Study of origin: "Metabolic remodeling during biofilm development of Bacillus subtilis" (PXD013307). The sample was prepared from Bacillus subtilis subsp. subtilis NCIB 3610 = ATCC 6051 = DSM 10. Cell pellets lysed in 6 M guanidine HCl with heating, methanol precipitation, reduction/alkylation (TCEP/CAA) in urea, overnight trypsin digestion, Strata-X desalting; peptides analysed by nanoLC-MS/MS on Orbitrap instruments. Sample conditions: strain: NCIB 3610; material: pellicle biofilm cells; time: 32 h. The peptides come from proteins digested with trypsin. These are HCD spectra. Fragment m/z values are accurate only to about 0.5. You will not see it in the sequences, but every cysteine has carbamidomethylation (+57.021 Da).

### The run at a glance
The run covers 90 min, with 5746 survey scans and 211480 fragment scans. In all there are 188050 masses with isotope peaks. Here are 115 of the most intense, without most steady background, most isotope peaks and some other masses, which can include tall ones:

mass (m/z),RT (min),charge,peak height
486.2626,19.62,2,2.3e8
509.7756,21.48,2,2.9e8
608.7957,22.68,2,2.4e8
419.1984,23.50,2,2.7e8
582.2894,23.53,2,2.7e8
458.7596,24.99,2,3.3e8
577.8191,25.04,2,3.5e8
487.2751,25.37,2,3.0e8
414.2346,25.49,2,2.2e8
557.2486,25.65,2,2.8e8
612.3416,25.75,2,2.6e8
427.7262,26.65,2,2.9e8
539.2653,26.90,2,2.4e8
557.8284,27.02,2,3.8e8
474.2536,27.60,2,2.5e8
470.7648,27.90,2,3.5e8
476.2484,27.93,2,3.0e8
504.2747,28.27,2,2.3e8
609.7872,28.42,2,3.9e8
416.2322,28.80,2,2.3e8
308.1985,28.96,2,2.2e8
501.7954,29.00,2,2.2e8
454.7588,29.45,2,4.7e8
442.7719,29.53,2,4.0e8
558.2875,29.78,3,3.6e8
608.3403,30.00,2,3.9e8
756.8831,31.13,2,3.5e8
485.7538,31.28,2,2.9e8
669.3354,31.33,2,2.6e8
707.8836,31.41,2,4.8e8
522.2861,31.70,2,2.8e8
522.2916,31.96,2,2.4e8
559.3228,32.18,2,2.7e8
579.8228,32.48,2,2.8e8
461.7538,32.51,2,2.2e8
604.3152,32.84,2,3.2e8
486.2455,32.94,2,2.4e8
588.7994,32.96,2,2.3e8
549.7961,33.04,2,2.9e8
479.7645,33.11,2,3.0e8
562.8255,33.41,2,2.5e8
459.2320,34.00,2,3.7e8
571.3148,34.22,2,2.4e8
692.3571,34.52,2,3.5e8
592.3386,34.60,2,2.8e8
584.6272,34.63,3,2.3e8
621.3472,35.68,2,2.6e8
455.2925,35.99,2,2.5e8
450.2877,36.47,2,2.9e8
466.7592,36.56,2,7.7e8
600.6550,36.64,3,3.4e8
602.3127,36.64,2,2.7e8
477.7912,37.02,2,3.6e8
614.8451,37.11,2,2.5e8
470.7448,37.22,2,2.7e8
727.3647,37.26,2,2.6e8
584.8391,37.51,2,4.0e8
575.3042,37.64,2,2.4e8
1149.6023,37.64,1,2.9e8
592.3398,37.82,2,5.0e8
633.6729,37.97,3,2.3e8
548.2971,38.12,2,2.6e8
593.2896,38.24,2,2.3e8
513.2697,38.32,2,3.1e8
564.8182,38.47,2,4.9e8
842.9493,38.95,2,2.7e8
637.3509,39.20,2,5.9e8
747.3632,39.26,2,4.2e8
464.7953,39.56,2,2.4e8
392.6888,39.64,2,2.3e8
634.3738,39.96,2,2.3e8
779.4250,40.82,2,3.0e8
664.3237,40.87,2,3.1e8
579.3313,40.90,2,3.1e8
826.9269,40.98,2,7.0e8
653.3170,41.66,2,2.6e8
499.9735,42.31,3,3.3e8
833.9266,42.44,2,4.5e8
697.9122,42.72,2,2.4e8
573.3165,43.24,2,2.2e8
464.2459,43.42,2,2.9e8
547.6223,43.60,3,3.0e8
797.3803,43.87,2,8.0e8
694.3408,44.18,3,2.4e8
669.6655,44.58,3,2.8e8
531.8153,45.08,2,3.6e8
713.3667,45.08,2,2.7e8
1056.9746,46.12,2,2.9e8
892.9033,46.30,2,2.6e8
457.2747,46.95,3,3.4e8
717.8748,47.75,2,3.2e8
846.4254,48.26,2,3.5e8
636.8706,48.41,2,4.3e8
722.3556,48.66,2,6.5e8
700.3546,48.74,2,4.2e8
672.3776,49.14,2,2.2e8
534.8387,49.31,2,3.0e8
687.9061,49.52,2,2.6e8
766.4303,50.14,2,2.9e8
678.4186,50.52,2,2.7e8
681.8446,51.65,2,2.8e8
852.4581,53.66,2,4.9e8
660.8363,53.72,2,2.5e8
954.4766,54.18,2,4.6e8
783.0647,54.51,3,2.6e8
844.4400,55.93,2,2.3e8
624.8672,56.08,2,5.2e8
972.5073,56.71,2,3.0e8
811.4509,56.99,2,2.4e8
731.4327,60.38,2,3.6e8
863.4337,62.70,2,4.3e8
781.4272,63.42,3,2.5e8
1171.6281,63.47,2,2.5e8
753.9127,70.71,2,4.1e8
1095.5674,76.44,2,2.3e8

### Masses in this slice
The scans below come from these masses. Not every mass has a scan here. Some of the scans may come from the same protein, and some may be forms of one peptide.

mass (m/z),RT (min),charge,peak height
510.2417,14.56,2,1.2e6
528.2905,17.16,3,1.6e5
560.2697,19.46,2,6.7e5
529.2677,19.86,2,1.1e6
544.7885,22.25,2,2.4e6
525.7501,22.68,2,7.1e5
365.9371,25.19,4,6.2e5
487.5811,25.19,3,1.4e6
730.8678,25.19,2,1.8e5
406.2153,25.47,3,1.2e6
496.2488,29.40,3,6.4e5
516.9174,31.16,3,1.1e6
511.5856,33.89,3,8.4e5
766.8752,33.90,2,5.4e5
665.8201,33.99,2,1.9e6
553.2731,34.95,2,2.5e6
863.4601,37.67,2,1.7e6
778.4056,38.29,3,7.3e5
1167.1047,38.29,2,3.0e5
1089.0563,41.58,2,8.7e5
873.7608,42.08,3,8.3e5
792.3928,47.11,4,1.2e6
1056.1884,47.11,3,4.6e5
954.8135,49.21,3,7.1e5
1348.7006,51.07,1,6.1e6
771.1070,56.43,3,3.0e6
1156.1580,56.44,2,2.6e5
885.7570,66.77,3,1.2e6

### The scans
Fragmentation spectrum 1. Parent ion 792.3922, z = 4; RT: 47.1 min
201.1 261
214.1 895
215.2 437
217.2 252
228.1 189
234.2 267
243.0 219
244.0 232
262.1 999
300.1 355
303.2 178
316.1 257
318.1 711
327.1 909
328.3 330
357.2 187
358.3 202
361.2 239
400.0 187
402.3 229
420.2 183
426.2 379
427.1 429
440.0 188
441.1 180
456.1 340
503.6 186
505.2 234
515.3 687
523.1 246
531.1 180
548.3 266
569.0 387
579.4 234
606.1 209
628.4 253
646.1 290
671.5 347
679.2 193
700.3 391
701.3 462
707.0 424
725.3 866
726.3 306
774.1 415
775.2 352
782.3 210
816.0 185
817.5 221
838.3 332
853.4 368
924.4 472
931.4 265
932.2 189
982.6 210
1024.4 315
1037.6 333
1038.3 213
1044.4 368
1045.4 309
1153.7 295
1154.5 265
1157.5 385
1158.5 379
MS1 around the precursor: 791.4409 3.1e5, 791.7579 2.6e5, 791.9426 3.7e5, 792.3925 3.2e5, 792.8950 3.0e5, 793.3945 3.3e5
Labelled peaks:
y4: 456.1
y7 +NVL: 782.3
y8 +A: 853.4
y8++: 427.1
y9 +A: 924.4
y10 +I: 1037.6
y11++ +V: 569.0
y15+++: 515.3
b2 +FN: 262.1
b3 +V: 361.2
b22++: 1157.5
b2-H2O: 244.0
Best match: FNVEEPASEQHIDAGGYDAVIAANVLHATK 90%

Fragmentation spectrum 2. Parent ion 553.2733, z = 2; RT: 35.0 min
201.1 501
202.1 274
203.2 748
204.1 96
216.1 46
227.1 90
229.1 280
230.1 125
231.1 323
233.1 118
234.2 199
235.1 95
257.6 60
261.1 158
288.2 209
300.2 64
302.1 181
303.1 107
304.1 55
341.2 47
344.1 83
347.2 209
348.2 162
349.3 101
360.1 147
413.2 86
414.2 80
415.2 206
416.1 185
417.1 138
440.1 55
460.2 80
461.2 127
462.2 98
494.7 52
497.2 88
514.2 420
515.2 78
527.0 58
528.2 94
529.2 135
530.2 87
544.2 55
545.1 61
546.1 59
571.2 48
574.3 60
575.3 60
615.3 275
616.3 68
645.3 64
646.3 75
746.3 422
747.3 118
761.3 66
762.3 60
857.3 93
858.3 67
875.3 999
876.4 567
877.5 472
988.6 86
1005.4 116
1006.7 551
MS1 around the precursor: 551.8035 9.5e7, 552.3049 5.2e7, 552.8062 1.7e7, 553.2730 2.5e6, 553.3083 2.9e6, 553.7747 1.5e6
Labelled peaks:
y2 +LR: 288.2
y3 +E: 417.1
y4 +P: 514.2
y4++: 257.6
y5 +T: 615.3
y6 +M: 746.3
y7 +E: 875.3
y8 +M: 1006.7
b2 +VM: 231.1
b3 +E: 360.1
y4-NH3: 497.2
y7-H2O: 857.3
y8-H2O++: 494.7
b5-H2O: 574.3
a2: 203.2
parent-H2O++: 544.2
y4 isotope: 515.2
y5 isotope: 616.3
y6 isotope: 747.3
y7 isotope: 876.4
Best match: VMEMTPELR 99%

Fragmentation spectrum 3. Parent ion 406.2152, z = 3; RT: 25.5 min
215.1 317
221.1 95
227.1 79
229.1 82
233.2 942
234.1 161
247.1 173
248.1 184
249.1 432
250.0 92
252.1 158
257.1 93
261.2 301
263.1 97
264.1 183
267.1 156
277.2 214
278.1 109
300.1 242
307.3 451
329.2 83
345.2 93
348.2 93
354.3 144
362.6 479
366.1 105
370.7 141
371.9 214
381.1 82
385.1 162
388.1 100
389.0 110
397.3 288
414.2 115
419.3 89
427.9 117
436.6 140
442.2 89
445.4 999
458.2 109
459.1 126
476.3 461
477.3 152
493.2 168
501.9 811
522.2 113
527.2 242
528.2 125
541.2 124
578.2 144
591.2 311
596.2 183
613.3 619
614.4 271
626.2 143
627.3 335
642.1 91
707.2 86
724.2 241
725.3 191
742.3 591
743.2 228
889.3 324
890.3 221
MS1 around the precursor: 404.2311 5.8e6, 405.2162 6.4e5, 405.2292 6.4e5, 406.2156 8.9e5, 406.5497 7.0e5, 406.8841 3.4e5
Labelled peaks:
y2 +TK: 248.1
y4 +NN: 476.3
y5 +H: 613.3
y5++: 307.3
y6 +E: 742.3
y6++: 371.9
y7 +F: 889.3
y7++: 445.4
y8++ +L: 501.9
b2 +TI: 215.1
a3: 300.1
y4 isotope: 477.3
y5 isotope: 614.4
y6 isotope: 743.2
y7 isotope: 890.3
Best match: TILFEHNNTK 99%

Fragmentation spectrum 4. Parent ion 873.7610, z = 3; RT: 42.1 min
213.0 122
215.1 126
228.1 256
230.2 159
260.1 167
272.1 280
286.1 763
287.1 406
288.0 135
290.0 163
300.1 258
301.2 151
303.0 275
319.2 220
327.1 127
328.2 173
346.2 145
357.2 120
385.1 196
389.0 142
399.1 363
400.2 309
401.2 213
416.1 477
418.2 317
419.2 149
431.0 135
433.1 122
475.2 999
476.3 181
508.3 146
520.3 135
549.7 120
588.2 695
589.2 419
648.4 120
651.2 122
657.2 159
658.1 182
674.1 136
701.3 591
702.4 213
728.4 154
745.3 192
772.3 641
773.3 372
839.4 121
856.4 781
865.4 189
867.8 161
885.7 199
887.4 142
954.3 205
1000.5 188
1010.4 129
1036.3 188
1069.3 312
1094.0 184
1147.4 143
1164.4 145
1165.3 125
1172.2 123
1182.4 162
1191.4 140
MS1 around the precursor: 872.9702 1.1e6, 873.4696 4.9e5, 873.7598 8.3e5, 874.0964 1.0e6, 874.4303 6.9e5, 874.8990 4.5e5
Labelled peaks:
y3 +SGR: 319.2
y4 +V: 418.2
y5 +G: 475.2
y6 +I: 588.2
y7 +I: 701.3
y8 +A: 772.3
y10 +DI: 1000.5
y19++: 1010.4
b3 +TSN: 303.0
b4 +L: 416.1
b8: 839.4
y2-NH3: 215.1
b4-NH3: 399.1
y5 isotope: 476.3
y8 isotope: 773.3
Best match: TSNLQGTHFNDSSTEDIAIIGVSGR 99%

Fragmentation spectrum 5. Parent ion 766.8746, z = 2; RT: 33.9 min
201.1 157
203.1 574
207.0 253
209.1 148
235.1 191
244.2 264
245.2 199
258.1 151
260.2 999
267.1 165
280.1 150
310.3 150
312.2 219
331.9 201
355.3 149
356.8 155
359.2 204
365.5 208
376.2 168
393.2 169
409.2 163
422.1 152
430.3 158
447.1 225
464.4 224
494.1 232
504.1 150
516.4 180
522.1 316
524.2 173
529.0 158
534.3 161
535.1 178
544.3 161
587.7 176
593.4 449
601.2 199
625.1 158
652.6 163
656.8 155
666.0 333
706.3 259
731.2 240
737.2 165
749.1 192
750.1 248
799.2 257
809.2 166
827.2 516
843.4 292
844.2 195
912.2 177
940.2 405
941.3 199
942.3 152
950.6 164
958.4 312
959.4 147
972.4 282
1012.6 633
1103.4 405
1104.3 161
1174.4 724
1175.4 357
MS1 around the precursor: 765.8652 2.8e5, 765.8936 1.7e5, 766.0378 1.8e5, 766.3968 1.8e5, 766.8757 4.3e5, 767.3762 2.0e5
Labelled peaks:
y2 +IK: 260.2
y3 +V: 359.2
y4 +A: 430.3
y5 +Y: 593.4
y6 +I: 706.3
y7 +H: 843.4
y8 +D: 958.4
y10++ +DQ: 601.2
y11++ +E: 666.0
b2 +AM: 203.1
b4 +ED: 447.1
b7 +QDH: 827.2
b8 +I: 940.2
b9 +Y: 1103.4
b10 +A: 1174.4
b7-H2O: 809.2
y7 isotope: 844.2
b8 isotope: 941.3
y8 isotope: 959.4
b9 isotope: 1104.3
b10 isotope: 1175.4
Best match: AMEDQDHIYAVIK 99%

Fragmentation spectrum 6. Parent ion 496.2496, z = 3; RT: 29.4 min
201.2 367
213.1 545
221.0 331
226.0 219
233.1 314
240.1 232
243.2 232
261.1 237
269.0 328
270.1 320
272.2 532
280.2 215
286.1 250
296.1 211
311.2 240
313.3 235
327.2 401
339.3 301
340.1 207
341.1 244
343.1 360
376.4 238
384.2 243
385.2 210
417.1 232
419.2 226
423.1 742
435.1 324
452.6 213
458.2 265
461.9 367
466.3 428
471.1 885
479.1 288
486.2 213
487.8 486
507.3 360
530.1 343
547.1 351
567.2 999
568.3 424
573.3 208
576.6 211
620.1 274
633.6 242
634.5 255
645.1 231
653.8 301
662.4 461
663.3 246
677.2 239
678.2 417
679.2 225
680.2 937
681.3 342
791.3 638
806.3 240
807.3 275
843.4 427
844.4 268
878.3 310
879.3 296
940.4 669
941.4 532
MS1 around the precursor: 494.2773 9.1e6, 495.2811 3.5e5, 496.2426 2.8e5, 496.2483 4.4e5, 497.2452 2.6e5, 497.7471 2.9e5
Labelled peaks:
y3 +YKR: 466.3
y4 +T: 567.2
y5 +L: 680.2
y6 +Y: 843.4
y7 +P: 940.4
y7++: 471.1
y10++ +PDN: 633.6
y10+++: 423.1
y11++ +G: 662.4
b2 +YG: 221.0
b5 +PDN: 547.1
b7 +PY: 807.3
y2-NH3: 286.1
y4 isotope: 568.3
y5 isotope: 681.3
y6 isotope: 844.4
Best match: YGPDNPYLTYKR 99%

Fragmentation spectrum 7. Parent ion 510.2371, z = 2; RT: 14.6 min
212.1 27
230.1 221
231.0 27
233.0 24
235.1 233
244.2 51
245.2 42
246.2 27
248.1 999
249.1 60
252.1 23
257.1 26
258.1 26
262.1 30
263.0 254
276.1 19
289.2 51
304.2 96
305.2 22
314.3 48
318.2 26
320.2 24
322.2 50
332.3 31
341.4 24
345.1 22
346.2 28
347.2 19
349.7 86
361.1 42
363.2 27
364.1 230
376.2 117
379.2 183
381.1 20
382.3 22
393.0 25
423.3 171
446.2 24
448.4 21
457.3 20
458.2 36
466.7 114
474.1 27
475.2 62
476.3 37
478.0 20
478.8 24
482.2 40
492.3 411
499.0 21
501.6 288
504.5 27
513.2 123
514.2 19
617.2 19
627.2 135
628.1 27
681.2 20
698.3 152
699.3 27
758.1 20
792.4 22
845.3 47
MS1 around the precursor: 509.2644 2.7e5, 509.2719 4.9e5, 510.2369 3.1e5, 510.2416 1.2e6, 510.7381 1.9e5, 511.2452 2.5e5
Labelled peaks:
y3 +GGR: 289.2
y4 +S: 376.2
y5 +H: 513.2
y6 +N: 627.2
y7 +A: 698.3
y7++: 349.7
y9++ +SF: 466.7
b3 +SSF: 322.2
y5-H2O++: 248.1
b3-H2O: 304.2
y8++ or b9++: 423.3
y5 isotope: 514.2
y6 isotope: 628.1
y7 isotope: 699.3
Best match: SSFANHSGGR 99%

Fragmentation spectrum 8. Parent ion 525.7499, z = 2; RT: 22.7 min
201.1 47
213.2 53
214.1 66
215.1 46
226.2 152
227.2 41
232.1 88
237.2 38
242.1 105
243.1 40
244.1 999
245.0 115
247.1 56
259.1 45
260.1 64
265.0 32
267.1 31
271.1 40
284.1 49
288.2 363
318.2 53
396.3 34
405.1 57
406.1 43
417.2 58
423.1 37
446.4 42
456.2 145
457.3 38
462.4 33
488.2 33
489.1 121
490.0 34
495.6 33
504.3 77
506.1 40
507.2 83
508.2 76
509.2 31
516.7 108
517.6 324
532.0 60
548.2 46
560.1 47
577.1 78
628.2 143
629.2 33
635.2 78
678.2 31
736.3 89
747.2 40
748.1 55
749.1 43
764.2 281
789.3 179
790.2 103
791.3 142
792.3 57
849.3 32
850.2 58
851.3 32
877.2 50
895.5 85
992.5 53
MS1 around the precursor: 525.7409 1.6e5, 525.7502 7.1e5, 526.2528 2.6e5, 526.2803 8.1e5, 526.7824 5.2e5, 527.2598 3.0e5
Labelled peaks:
y2 +PK: 244.1
y4 +PD: 456.2
y6 +TA: 628.2
y7 +Y: 791.3
b2 +QM: 260.1
b3 +Y: 423.1
y2-H2O: 226.2
b2-H2O: 242.1
b3-H2O: 405.1
b4-NH3: 507.2
b5-H2O: 577.1
b7-H2O: 789.3
a2: 232.1
parent-H2O++: 516.7
parent-NH3++: 517.6
y4 isotope: 457.3
y6 isotope: 629.2
y7 isotope: 792.3
Best match: QMYTAPDPK 99%

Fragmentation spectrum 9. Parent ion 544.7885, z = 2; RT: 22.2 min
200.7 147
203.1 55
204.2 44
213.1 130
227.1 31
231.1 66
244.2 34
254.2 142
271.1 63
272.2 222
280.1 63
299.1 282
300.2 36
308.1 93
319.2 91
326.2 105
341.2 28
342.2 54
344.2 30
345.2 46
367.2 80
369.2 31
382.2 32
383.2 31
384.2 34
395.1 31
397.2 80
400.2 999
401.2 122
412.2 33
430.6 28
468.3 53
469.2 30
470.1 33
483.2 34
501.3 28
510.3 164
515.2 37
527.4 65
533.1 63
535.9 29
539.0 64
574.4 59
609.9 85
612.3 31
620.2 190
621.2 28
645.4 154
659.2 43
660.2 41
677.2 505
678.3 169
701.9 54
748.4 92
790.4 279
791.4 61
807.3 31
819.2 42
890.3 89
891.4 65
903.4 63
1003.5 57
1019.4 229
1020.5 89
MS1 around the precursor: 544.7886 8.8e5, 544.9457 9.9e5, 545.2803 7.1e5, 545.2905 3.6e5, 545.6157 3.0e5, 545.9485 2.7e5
Labelled peaks:
y5: 533.1
y6 +S: 620.2
y7 +G: 677.2
y8 +L: 790.4
y9 +L: 903.4
b3 +ANL: 299.1
b4 +L: 412.2
y3-H2O: 344.2
y3-NH3: 345.2
y5-H2O: 515.2
y7-H2O: 659.2
b4-NH3: 395.1
a3: 271.1
a4: 384.2
y6 isotope: 621.2
y7 isotope: 678.3
y8 isotope: 791.4
Best match: ANLLGSGNQSK 99%

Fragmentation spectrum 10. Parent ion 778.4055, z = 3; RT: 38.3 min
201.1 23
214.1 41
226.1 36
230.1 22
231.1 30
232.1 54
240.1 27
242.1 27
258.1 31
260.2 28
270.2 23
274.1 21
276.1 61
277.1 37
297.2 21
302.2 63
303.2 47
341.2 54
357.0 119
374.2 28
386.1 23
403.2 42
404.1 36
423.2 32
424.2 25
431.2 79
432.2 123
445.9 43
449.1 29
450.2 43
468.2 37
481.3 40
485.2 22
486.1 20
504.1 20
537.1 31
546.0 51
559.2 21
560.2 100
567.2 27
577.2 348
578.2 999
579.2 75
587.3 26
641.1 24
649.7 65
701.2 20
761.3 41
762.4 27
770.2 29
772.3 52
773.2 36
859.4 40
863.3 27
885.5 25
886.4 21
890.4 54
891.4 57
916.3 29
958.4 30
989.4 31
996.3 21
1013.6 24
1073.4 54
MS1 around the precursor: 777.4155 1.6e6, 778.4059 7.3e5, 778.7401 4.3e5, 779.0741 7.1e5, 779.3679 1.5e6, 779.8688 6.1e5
Labelled peaks:
y2 +LK: 260.2
y3 +P: 357.0
y5 +TE: 587.3
y8 +LAN: 885.5
b3 +RFV: 403.2
b6 +TEQ: 761.3
b7 +E: 890.4
y2-H2O: 242.1
y4-H2O: 468.2
b3-NH3: 386.1
b9-NH3: 1073.4
a2: 276.1
Best match: RFVTEQEVTETQLANTEPLK 99%

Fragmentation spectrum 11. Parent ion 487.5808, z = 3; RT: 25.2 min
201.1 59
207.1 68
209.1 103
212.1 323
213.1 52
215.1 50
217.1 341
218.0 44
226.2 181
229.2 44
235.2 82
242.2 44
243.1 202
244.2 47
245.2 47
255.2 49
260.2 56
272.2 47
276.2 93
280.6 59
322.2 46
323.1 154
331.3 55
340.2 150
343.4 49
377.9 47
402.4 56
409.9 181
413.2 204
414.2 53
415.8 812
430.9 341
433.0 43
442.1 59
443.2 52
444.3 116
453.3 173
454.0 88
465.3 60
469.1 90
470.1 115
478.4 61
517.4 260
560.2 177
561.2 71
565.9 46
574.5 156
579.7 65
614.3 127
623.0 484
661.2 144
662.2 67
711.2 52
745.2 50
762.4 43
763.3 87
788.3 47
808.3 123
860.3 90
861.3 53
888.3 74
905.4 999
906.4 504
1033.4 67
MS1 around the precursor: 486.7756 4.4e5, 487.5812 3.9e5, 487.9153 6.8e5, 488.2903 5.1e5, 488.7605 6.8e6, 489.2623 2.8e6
Labelled peaks:
y2 +TR: 276.2
y3 +H: 413.2
y3++: 207.1
y4 +F: 560.2
y4++: 280.6
y5 +T: 661.2
y6 +F: 808.3
y7 +P: 905.4
y7++: 453.3
y8 +K: 1033.4
y8++: 517.4
y9++ +N: 574.5
y10++ +P: 623.0
y10+++: 415.8
y11+++ +D: 454.0
b2 +TD: 217.1
y7-H2O++: 444.3
y10-NH3++ or y10-H2O++: 614.3
y3 isotope: 414.2
y4 isotope: 561.2
y5 isotope: 662.2
y7 isotope: 906.4
Best match: TDPNKPFTFHTR 99%

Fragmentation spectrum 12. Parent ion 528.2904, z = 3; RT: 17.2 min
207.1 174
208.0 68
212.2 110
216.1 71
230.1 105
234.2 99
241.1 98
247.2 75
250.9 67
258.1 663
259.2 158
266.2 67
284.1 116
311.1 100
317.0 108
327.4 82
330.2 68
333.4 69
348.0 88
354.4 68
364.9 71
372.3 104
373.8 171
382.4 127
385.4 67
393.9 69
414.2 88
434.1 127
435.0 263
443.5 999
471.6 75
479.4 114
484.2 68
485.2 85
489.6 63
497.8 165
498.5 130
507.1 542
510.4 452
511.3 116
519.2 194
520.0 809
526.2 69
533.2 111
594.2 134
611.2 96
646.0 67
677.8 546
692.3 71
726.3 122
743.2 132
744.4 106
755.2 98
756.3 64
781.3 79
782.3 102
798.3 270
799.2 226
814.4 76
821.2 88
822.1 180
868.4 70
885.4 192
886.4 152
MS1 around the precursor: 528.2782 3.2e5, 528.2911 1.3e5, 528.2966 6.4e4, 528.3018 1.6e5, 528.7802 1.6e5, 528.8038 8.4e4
Labelled peaks:
y4: 533.2
y6++ +PL: 372.3
y7 +A: 814.4
y12++: 677.8
b2 +TK: 230.1
b7++: 385.4
y6-NH3: 726.3
b2-H2O: 212.2
Best match: TKPAKNEAPLQTER 99%

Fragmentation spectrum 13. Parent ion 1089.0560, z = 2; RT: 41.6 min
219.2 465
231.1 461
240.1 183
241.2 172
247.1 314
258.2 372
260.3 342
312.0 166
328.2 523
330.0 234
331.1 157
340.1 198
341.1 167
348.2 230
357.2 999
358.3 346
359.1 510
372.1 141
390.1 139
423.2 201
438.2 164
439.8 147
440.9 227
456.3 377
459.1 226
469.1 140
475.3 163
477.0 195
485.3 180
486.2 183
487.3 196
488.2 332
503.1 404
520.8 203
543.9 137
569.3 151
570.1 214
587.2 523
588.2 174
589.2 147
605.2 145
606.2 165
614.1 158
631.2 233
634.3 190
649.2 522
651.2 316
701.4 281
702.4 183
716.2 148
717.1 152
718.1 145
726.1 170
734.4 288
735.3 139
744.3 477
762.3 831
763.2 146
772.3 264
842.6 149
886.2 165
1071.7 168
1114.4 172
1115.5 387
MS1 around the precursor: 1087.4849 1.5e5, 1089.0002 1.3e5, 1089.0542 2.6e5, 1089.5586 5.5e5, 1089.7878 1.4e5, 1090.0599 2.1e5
Against scan 10, this peptide measures about 156.10 Da lighter. The peaks in common include scan 10's y2 and y3. Moved by the same mass: that scan's b3 to 247.1 (b2 here), b6 to 605.2 (b5 here), b7 to 734.4 (b6 here).
Labelled peaks:
y2 +LK: 260.3
y3 +P: 357.2
y4 +E: 486.2
y6 +NT: 701.4
y7 +A: 772.3
y10 +TQL: 1114.4
b2 +FV: 247.1
b3 +T: 348.2
b5 +EQ: 605.2
b6 +E: 734.4
a2: 219.2
y5 or b5-H2O: 587.2
y3 isotope: 358.3
b6 isotope: 735.3
Best match: FVTEQEVTETQLANTEPLK 99%

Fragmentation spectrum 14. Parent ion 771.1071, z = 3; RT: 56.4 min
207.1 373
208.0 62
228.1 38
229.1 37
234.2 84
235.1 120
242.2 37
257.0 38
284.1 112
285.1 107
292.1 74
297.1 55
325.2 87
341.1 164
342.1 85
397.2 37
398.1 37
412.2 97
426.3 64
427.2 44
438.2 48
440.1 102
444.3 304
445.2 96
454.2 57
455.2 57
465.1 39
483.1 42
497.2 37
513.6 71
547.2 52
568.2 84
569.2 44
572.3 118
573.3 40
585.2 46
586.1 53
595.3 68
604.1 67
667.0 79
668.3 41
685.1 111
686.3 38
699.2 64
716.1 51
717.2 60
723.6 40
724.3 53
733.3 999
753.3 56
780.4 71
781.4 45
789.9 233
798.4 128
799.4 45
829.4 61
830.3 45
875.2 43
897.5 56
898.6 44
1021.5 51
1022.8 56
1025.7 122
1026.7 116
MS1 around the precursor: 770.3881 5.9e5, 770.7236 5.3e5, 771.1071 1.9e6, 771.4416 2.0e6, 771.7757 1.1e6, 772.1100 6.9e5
Labelled peaks:
y2 +SK: 234.2
y4 +PL: 444.3
y5 +K: 572.3
y7 +LL: 798.4
y8 +V: 897.5
y10 +GA: 1025.7
y15++: 733.3
y16++ +I: 789.9
b2 +SF: 235.1
b3 +G: 292.1
y4-H2O: 426.3
b6-NH3: 547.2
b9-H2O: 829.4
a2: 207.1
y4 isotope: 445.2
y5 isotope: 573.3
y7 isotope: 799.4
Best match: SFGTGNGLIPGEGVGAVLLKPLSK 90%

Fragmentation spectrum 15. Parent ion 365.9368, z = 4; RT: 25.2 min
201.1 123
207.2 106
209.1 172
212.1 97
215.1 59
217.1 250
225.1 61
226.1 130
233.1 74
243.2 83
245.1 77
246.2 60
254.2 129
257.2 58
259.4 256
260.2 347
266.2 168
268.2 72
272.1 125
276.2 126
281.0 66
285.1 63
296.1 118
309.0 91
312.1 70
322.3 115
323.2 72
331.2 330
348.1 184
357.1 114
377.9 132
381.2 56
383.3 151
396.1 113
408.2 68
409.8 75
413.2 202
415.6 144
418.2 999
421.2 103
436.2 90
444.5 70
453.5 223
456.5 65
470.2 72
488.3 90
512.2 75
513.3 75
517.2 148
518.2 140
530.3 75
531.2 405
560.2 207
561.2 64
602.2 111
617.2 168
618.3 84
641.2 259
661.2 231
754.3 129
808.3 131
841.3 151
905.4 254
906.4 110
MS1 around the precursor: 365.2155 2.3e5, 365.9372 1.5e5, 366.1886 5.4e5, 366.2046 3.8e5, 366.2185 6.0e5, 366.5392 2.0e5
The same neutral mass as scan 11, at another charge and at about the same time. The peaks in common include scan 11's y2, y3, y3++, y4, y5, y6, y7 and y8++.
Labelled peaks:
y2 +TR: 276.2
y3 +H: 413.2
y3++: 207.2
y4 +F: 560.2
y5 +T: 661.2
y5++: 331.2
y6 +F: 808.3
y7 +P: 905.4
y8++ +K: 517.2
b2 +TD: 217.1
y4 isotope: 561.2
y7 isotope: 906.4
Best match: TDPNKPFTFHTR 99%

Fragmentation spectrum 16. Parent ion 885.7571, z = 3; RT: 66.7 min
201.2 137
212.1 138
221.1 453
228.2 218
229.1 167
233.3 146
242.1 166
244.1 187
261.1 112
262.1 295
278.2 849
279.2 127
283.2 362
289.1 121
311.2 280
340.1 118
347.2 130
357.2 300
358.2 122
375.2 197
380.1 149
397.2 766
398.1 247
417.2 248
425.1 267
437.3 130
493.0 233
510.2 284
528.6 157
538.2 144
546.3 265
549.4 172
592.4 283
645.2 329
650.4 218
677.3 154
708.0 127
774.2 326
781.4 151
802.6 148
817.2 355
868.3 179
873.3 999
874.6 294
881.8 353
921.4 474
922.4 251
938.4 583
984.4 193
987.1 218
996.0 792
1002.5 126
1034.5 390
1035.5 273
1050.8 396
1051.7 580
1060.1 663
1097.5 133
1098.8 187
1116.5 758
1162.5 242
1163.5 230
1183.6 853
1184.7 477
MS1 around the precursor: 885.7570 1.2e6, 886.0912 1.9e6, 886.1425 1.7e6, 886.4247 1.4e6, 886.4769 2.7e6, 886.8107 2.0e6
Labelled peaks:
y2 +NR: 289.1
y3 +Q: 417.2
y4 +E: 546.3
y5 +V: 645.2
y6 +E: 774.2
y7 +F: 921.4
y8 +L: 1034.5
y9 +Q: 1162.5
y10++ +H: 650.4
y11++ +D: 708.0
y13++ +AF: 817.2
y14++ +E: 881.8
y15++ +I: 938.4
y18++ +LQD: 1116.5
b2 +YG: 221.1
b3 +G: 278.2
b4 +F: 425.1
b5 +L: 538.2
b15++: 868.3
b14-H2O++: 802.6
a5: 510.2
y12++ or b7: 781.4
y7 isotope: 922.4
y8 isotope: 1035.5
Best match: YGGFLQDIEAFDHQLFEVEQNR 99%

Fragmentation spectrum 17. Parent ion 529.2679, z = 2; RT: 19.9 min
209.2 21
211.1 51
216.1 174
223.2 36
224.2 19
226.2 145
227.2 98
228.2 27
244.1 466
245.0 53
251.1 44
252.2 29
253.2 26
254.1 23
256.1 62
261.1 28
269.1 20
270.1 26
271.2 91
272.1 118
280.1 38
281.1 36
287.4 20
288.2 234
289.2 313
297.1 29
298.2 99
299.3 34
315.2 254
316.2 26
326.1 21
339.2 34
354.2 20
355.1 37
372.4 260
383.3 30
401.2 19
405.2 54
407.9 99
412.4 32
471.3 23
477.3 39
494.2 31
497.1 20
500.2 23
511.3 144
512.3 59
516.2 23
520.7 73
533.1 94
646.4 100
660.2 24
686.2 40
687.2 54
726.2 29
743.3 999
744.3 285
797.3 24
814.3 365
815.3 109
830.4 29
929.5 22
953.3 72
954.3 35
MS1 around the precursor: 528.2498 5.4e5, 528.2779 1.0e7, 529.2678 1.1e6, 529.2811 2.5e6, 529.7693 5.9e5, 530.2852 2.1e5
Against scan 12, this peptide measures about 525.33 Da lighter. Recurring here: that scan's y4, y6++ and y7.
Labelled peaks:
y3 +TER: 405.2
y4 +Q: 533.1
y5 +L: 646.4
y6 +P: 743.3
y6++: 372.4
y7 +A: 814.3
y7++: 407.9
b2 +NE: 244.1
b3 +A: 315.2
y4-NH3: 516.2
y7-NH3: 797.3
b2-H2O: 226.2
b3-H2O: 297.1
b3-NH3: 298.2
a2: 216.1
y6 isotope: 744.3
y7 isotope: 815.3
Best match: NEAPLQTER 99%

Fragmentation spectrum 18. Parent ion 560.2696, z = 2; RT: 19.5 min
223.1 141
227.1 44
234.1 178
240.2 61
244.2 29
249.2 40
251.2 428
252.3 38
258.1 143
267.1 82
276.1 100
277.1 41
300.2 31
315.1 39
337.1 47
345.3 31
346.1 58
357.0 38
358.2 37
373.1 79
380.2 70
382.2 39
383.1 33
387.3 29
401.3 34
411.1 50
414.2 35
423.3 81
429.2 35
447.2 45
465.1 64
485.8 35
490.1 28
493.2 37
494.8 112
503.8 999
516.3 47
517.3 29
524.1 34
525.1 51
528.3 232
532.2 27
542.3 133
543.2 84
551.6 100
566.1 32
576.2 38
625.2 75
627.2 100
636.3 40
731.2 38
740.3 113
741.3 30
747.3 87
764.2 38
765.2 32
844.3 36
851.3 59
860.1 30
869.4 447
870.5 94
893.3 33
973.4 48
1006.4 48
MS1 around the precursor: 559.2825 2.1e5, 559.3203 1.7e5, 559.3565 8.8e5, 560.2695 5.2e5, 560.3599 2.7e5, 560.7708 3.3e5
Labelled peaks:
y2 +EK: 276.1
y3 +F: 423.3
y5 +TT: 625.2
y6 +D: 740.3
y7 +E: 869.4
y8 +H: 1006.4
y8++: 503.8
b2 +IH: 251.2
b3 +E: 380.2
b7: 844.3
b8 +E: 973.4
y2-H2O: 258.1
y7-H2O: 851.3
y8-H2O++: 494.8
b2-NH3: 234.1
a2: 223.1
y6 isotope: 741.3
y7 isotope: 870.5
Best match: IHEDTTFEK 99%

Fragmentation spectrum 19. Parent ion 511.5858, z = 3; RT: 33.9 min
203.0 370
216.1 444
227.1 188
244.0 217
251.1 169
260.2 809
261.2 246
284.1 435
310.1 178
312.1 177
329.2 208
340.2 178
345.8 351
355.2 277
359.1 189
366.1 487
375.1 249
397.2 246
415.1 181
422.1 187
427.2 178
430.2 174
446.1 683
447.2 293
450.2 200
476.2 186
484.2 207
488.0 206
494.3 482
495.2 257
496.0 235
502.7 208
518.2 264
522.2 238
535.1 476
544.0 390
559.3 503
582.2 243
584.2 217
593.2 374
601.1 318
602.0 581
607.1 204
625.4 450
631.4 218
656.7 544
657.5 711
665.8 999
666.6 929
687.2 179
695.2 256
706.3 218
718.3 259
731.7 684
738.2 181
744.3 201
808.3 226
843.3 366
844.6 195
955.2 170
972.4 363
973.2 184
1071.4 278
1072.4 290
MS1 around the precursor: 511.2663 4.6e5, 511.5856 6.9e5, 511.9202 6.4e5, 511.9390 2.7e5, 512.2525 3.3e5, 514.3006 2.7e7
Same neutral mass as scan 5, in a different charge state and at about the same time. Shared peaks include scan 5's b2, y2, y4, y5, y6, y10++ and y11++.
Labelled peaks:
y2 +IK: 260.2
y4 +AV: 430.2
y5 +Y: 593.2
y6 +I: 706.3
y7++ +H: 422.1
y9++ +QD: 544.0
y10++ +D: 601.1
y11++ +E: 665.8
y12++ +M: 731.7
y12+++: 488.0
b2 +AM: 203.0
b6++: 345.8
Best match: AMEDQDHIYAVIK 99%

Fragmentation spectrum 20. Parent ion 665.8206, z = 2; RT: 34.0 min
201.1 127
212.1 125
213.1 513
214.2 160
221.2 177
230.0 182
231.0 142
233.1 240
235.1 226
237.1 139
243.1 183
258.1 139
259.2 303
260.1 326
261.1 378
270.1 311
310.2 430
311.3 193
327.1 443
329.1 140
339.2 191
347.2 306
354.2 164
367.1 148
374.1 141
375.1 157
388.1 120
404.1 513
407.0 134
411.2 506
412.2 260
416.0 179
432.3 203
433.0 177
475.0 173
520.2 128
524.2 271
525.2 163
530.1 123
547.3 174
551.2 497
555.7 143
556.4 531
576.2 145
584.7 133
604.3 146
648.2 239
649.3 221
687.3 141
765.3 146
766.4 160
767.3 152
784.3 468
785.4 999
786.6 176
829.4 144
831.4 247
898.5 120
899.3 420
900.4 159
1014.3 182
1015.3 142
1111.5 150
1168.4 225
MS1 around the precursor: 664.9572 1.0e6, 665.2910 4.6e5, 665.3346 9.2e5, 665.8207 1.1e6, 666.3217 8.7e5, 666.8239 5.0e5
Against scan 6, this peptide measures about 156.10 Da lighter. Shared peaks include scan 6's b2 and b5. Shifted by that mass: that scan's y3 to 310.2 (y2 here), y4 to 411.2 (y3 here), y5 to 524.2 (y4 here), y6 to 687.3 (y5 here), y7 to 784.3 (y6 here).
Labelled peaks:
y2 +YK: 310.2
y3 +T: 411.2
y4 +L: 524.2
y5 +Y: 687.3
y6 +P: 784.3
y7 +N: 898.5
y9++ +PD: 555.7
b2 +YG: 221.2
b5 +PDN: 547.3
y6-H2O: 766.4
b5-NH3: 530.1
Best match: YGPDNPYLTYK 99%

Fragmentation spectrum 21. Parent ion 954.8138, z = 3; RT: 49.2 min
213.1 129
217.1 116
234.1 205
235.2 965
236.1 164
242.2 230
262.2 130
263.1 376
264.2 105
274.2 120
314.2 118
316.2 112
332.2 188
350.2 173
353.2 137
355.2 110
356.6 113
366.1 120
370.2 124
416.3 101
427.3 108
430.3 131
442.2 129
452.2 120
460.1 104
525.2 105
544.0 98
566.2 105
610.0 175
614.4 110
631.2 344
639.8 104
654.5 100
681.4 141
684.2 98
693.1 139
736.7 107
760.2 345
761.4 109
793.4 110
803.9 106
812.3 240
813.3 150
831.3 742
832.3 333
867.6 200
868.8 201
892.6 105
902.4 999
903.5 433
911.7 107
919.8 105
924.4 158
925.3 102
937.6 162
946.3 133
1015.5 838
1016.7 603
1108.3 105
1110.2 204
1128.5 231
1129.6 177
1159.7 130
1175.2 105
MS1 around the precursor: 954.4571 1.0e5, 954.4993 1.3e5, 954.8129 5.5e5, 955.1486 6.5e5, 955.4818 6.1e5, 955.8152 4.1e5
Labelled peaks:
y2 +VR: 274.2
y4 +GV: 430.3
y6 +SN: 631.2
y6++: 316.2
y7 +E: 760.2
y8 +A: 831.3
y8++: 416.3
y9 +A: 902.4
y10 +I: 1015.5
y11 +I: 1128.5
y13++ +QQ: 693.1
b2 +YV: 263.1
b3 +S: 350.2
b14++: 803.9
b16++ +QI: 924.4
y3-H2O: 355.2
a2: 235.2
y24+++ or b15++: 867.6
y7 isotope: 761.4
y8 isotope: 832.3
y9 isotope: 903.5
y11 isotope: 1129.6
Best match: YVSFMAEQSHQLGQQIIAAESNGVVR 99%

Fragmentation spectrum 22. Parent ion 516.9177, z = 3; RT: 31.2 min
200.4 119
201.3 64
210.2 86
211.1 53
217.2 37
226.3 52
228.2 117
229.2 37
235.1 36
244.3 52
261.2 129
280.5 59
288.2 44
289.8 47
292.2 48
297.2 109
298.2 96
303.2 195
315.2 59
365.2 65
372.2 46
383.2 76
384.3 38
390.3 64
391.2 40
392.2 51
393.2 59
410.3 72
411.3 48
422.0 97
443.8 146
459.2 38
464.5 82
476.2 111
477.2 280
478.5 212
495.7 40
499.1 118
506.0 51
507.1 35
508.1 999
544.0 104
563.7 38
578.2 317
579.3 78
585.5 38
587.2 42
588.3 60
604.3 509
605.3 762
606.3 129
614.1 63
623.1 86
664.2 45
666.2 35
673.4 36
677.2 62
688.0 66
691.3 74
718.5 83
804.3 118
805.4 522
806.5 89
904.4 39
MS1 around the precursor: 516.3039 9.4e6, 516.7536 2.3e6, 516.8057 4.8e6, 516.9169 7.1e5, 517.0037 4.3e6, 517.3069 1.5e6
Labelled peaks:
y5++: 297.2
y9++: 544.0
b7++ or y7++: 422.0
Best match: AM[+15.9949]EDQDHIYAVIK 80%; else another sequence or form 20%

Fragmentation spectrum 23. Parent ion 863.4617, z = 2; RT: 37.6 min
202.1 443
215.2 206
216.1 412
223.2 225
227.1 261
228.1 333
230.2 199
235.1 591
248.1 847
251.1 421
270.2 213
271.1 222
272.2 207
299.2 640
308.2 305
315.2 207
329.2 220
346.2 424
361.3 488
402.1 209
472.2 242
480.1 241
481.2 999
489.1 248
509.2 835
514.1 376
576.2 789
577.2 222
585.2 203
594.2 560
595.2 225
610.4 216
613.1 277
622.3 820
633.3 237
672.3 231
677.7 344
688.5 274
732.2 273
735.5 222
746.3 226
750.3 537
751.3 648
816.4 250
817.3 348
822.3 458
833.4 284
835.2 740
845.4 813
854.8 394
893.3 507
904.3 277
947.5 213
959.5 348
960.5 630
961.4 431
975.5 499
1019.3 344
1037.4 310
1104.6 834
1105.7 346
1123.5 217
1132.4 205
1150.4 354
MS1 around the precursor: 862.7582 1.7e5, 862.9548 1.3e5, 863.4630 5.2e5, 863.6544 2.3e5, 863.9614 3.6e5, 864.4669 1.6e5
Labelled peaks:
y2 +TK: 248.1
y3 +L: 361.3
y4 +Q: 489.1
y5 +S: 576.2
y7 +GI: 746.3
y8 +S: 833.4
y9 +A: 904.3
y10 +A: 975.5
y11 +E: 1104.6
b2 +SN: 202.1
b3 +L: 315.2
b5 +GH: 509.2
b6 +L: 622.3
b7 +E: 751.3
b8 +A: 822.3
b9 +A: 893.3
b11 +SG: 1037.4
b12 +I: 1150.4
y2-H2O: 230.2
y4-NH3: 472.2
y6-NH3: 672.3
y8-NH3: 816.4
b12-H2O: 1132.4
a5: 481.2
parent-H2O++: 854.8
y5 isotope: 577.2
y11 isotope: 1105.7
Best match: SNLGHLEAASGISQLTK 99%

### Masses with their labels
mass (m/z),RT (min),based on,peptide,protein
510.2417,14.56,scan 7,SSFANHSGGR,pksR
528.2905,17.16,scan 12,TKPAKNEAPLQTER,pksR
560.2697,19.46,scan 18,IHEDTTFEK,pksR
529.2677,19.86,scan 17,NEAPLQTER,pksR
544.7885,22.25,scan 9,ANLLGSGNQSK,pksR
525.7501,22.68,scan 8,QMYTAPDPK,pksR
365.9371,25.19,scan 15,TDPNKPFTFHTR,pksR
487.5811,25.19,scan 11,TDPNKPFTFHTR,pksR
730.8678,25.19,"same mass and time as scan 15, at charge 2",TDPNKPFTFHTR,pksR
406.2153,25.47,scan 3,TILFEHNNTK,pksR
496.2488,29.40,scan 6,YGPDNPYLTYKR,pksR
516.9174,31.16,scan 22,AM[+15.9949]EDQDHIYAVIK (uncertain),"pksR, if the peptide is right"
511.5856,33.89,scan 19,AMEDQDHIYAVIK,pksR
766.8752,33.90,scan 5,AMEDQDHIYAVIK,pksR
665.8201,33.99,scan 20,YGPDNPYLTYK,pksR
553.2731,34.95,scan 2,VMEMTPELR,pksR
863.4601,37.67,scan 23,SNLGHLEAASGISQLTK,pksR
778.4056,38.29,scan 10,RFVTEQEVTETQLANTEPLK,pksR
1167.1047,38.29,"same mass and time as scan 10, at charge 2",RFVTEQEVTETQLANTEPLK,pksR
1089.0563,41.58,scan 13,FVTEQEVTETQLANTEPLK,pksR
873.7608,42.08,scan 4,TSNLQGTHFNDSSTEDIAIIGVSGR,pksR
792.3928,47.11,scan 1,FNVEEPASEQHIDAGGYDAVIAANVLHATK,pksR
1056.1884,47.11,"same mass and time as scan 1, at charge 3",FNVEEPASEQHIDAGGYDAVIAANVLHATK,pksR
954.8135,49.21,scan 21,YVSFMAEQSHQLGQQIIAAESNGVVR,pksR
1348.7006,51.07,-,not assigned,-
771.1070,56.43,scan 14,SFGTGNGLIPGEGVGAVLLKPLSK,pksR
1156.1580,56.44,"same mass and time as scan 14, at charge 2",SFGTGNGLIPGEGVGAVLLKPLSK,pksR
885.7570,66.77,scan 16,YGGFLQDIEAFDHQLFEVEQNR,pksR

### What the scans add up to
- Scans 1, 2, 3, 4, 5, 6, 7, 8, 9, 10, 11, 12, 13, 14, 15, 16, 17, 18, 19, 20, 21 and 23: 20 peptides of Polyketide synthase PksR (pksR, O31784). These scans cover residues 209-250, 323-348, 400-408, 433-442, 465-510, 514-538, 588-618, 742-808 and 870-886 of its 2543 residues. Scan 22 may belong here too.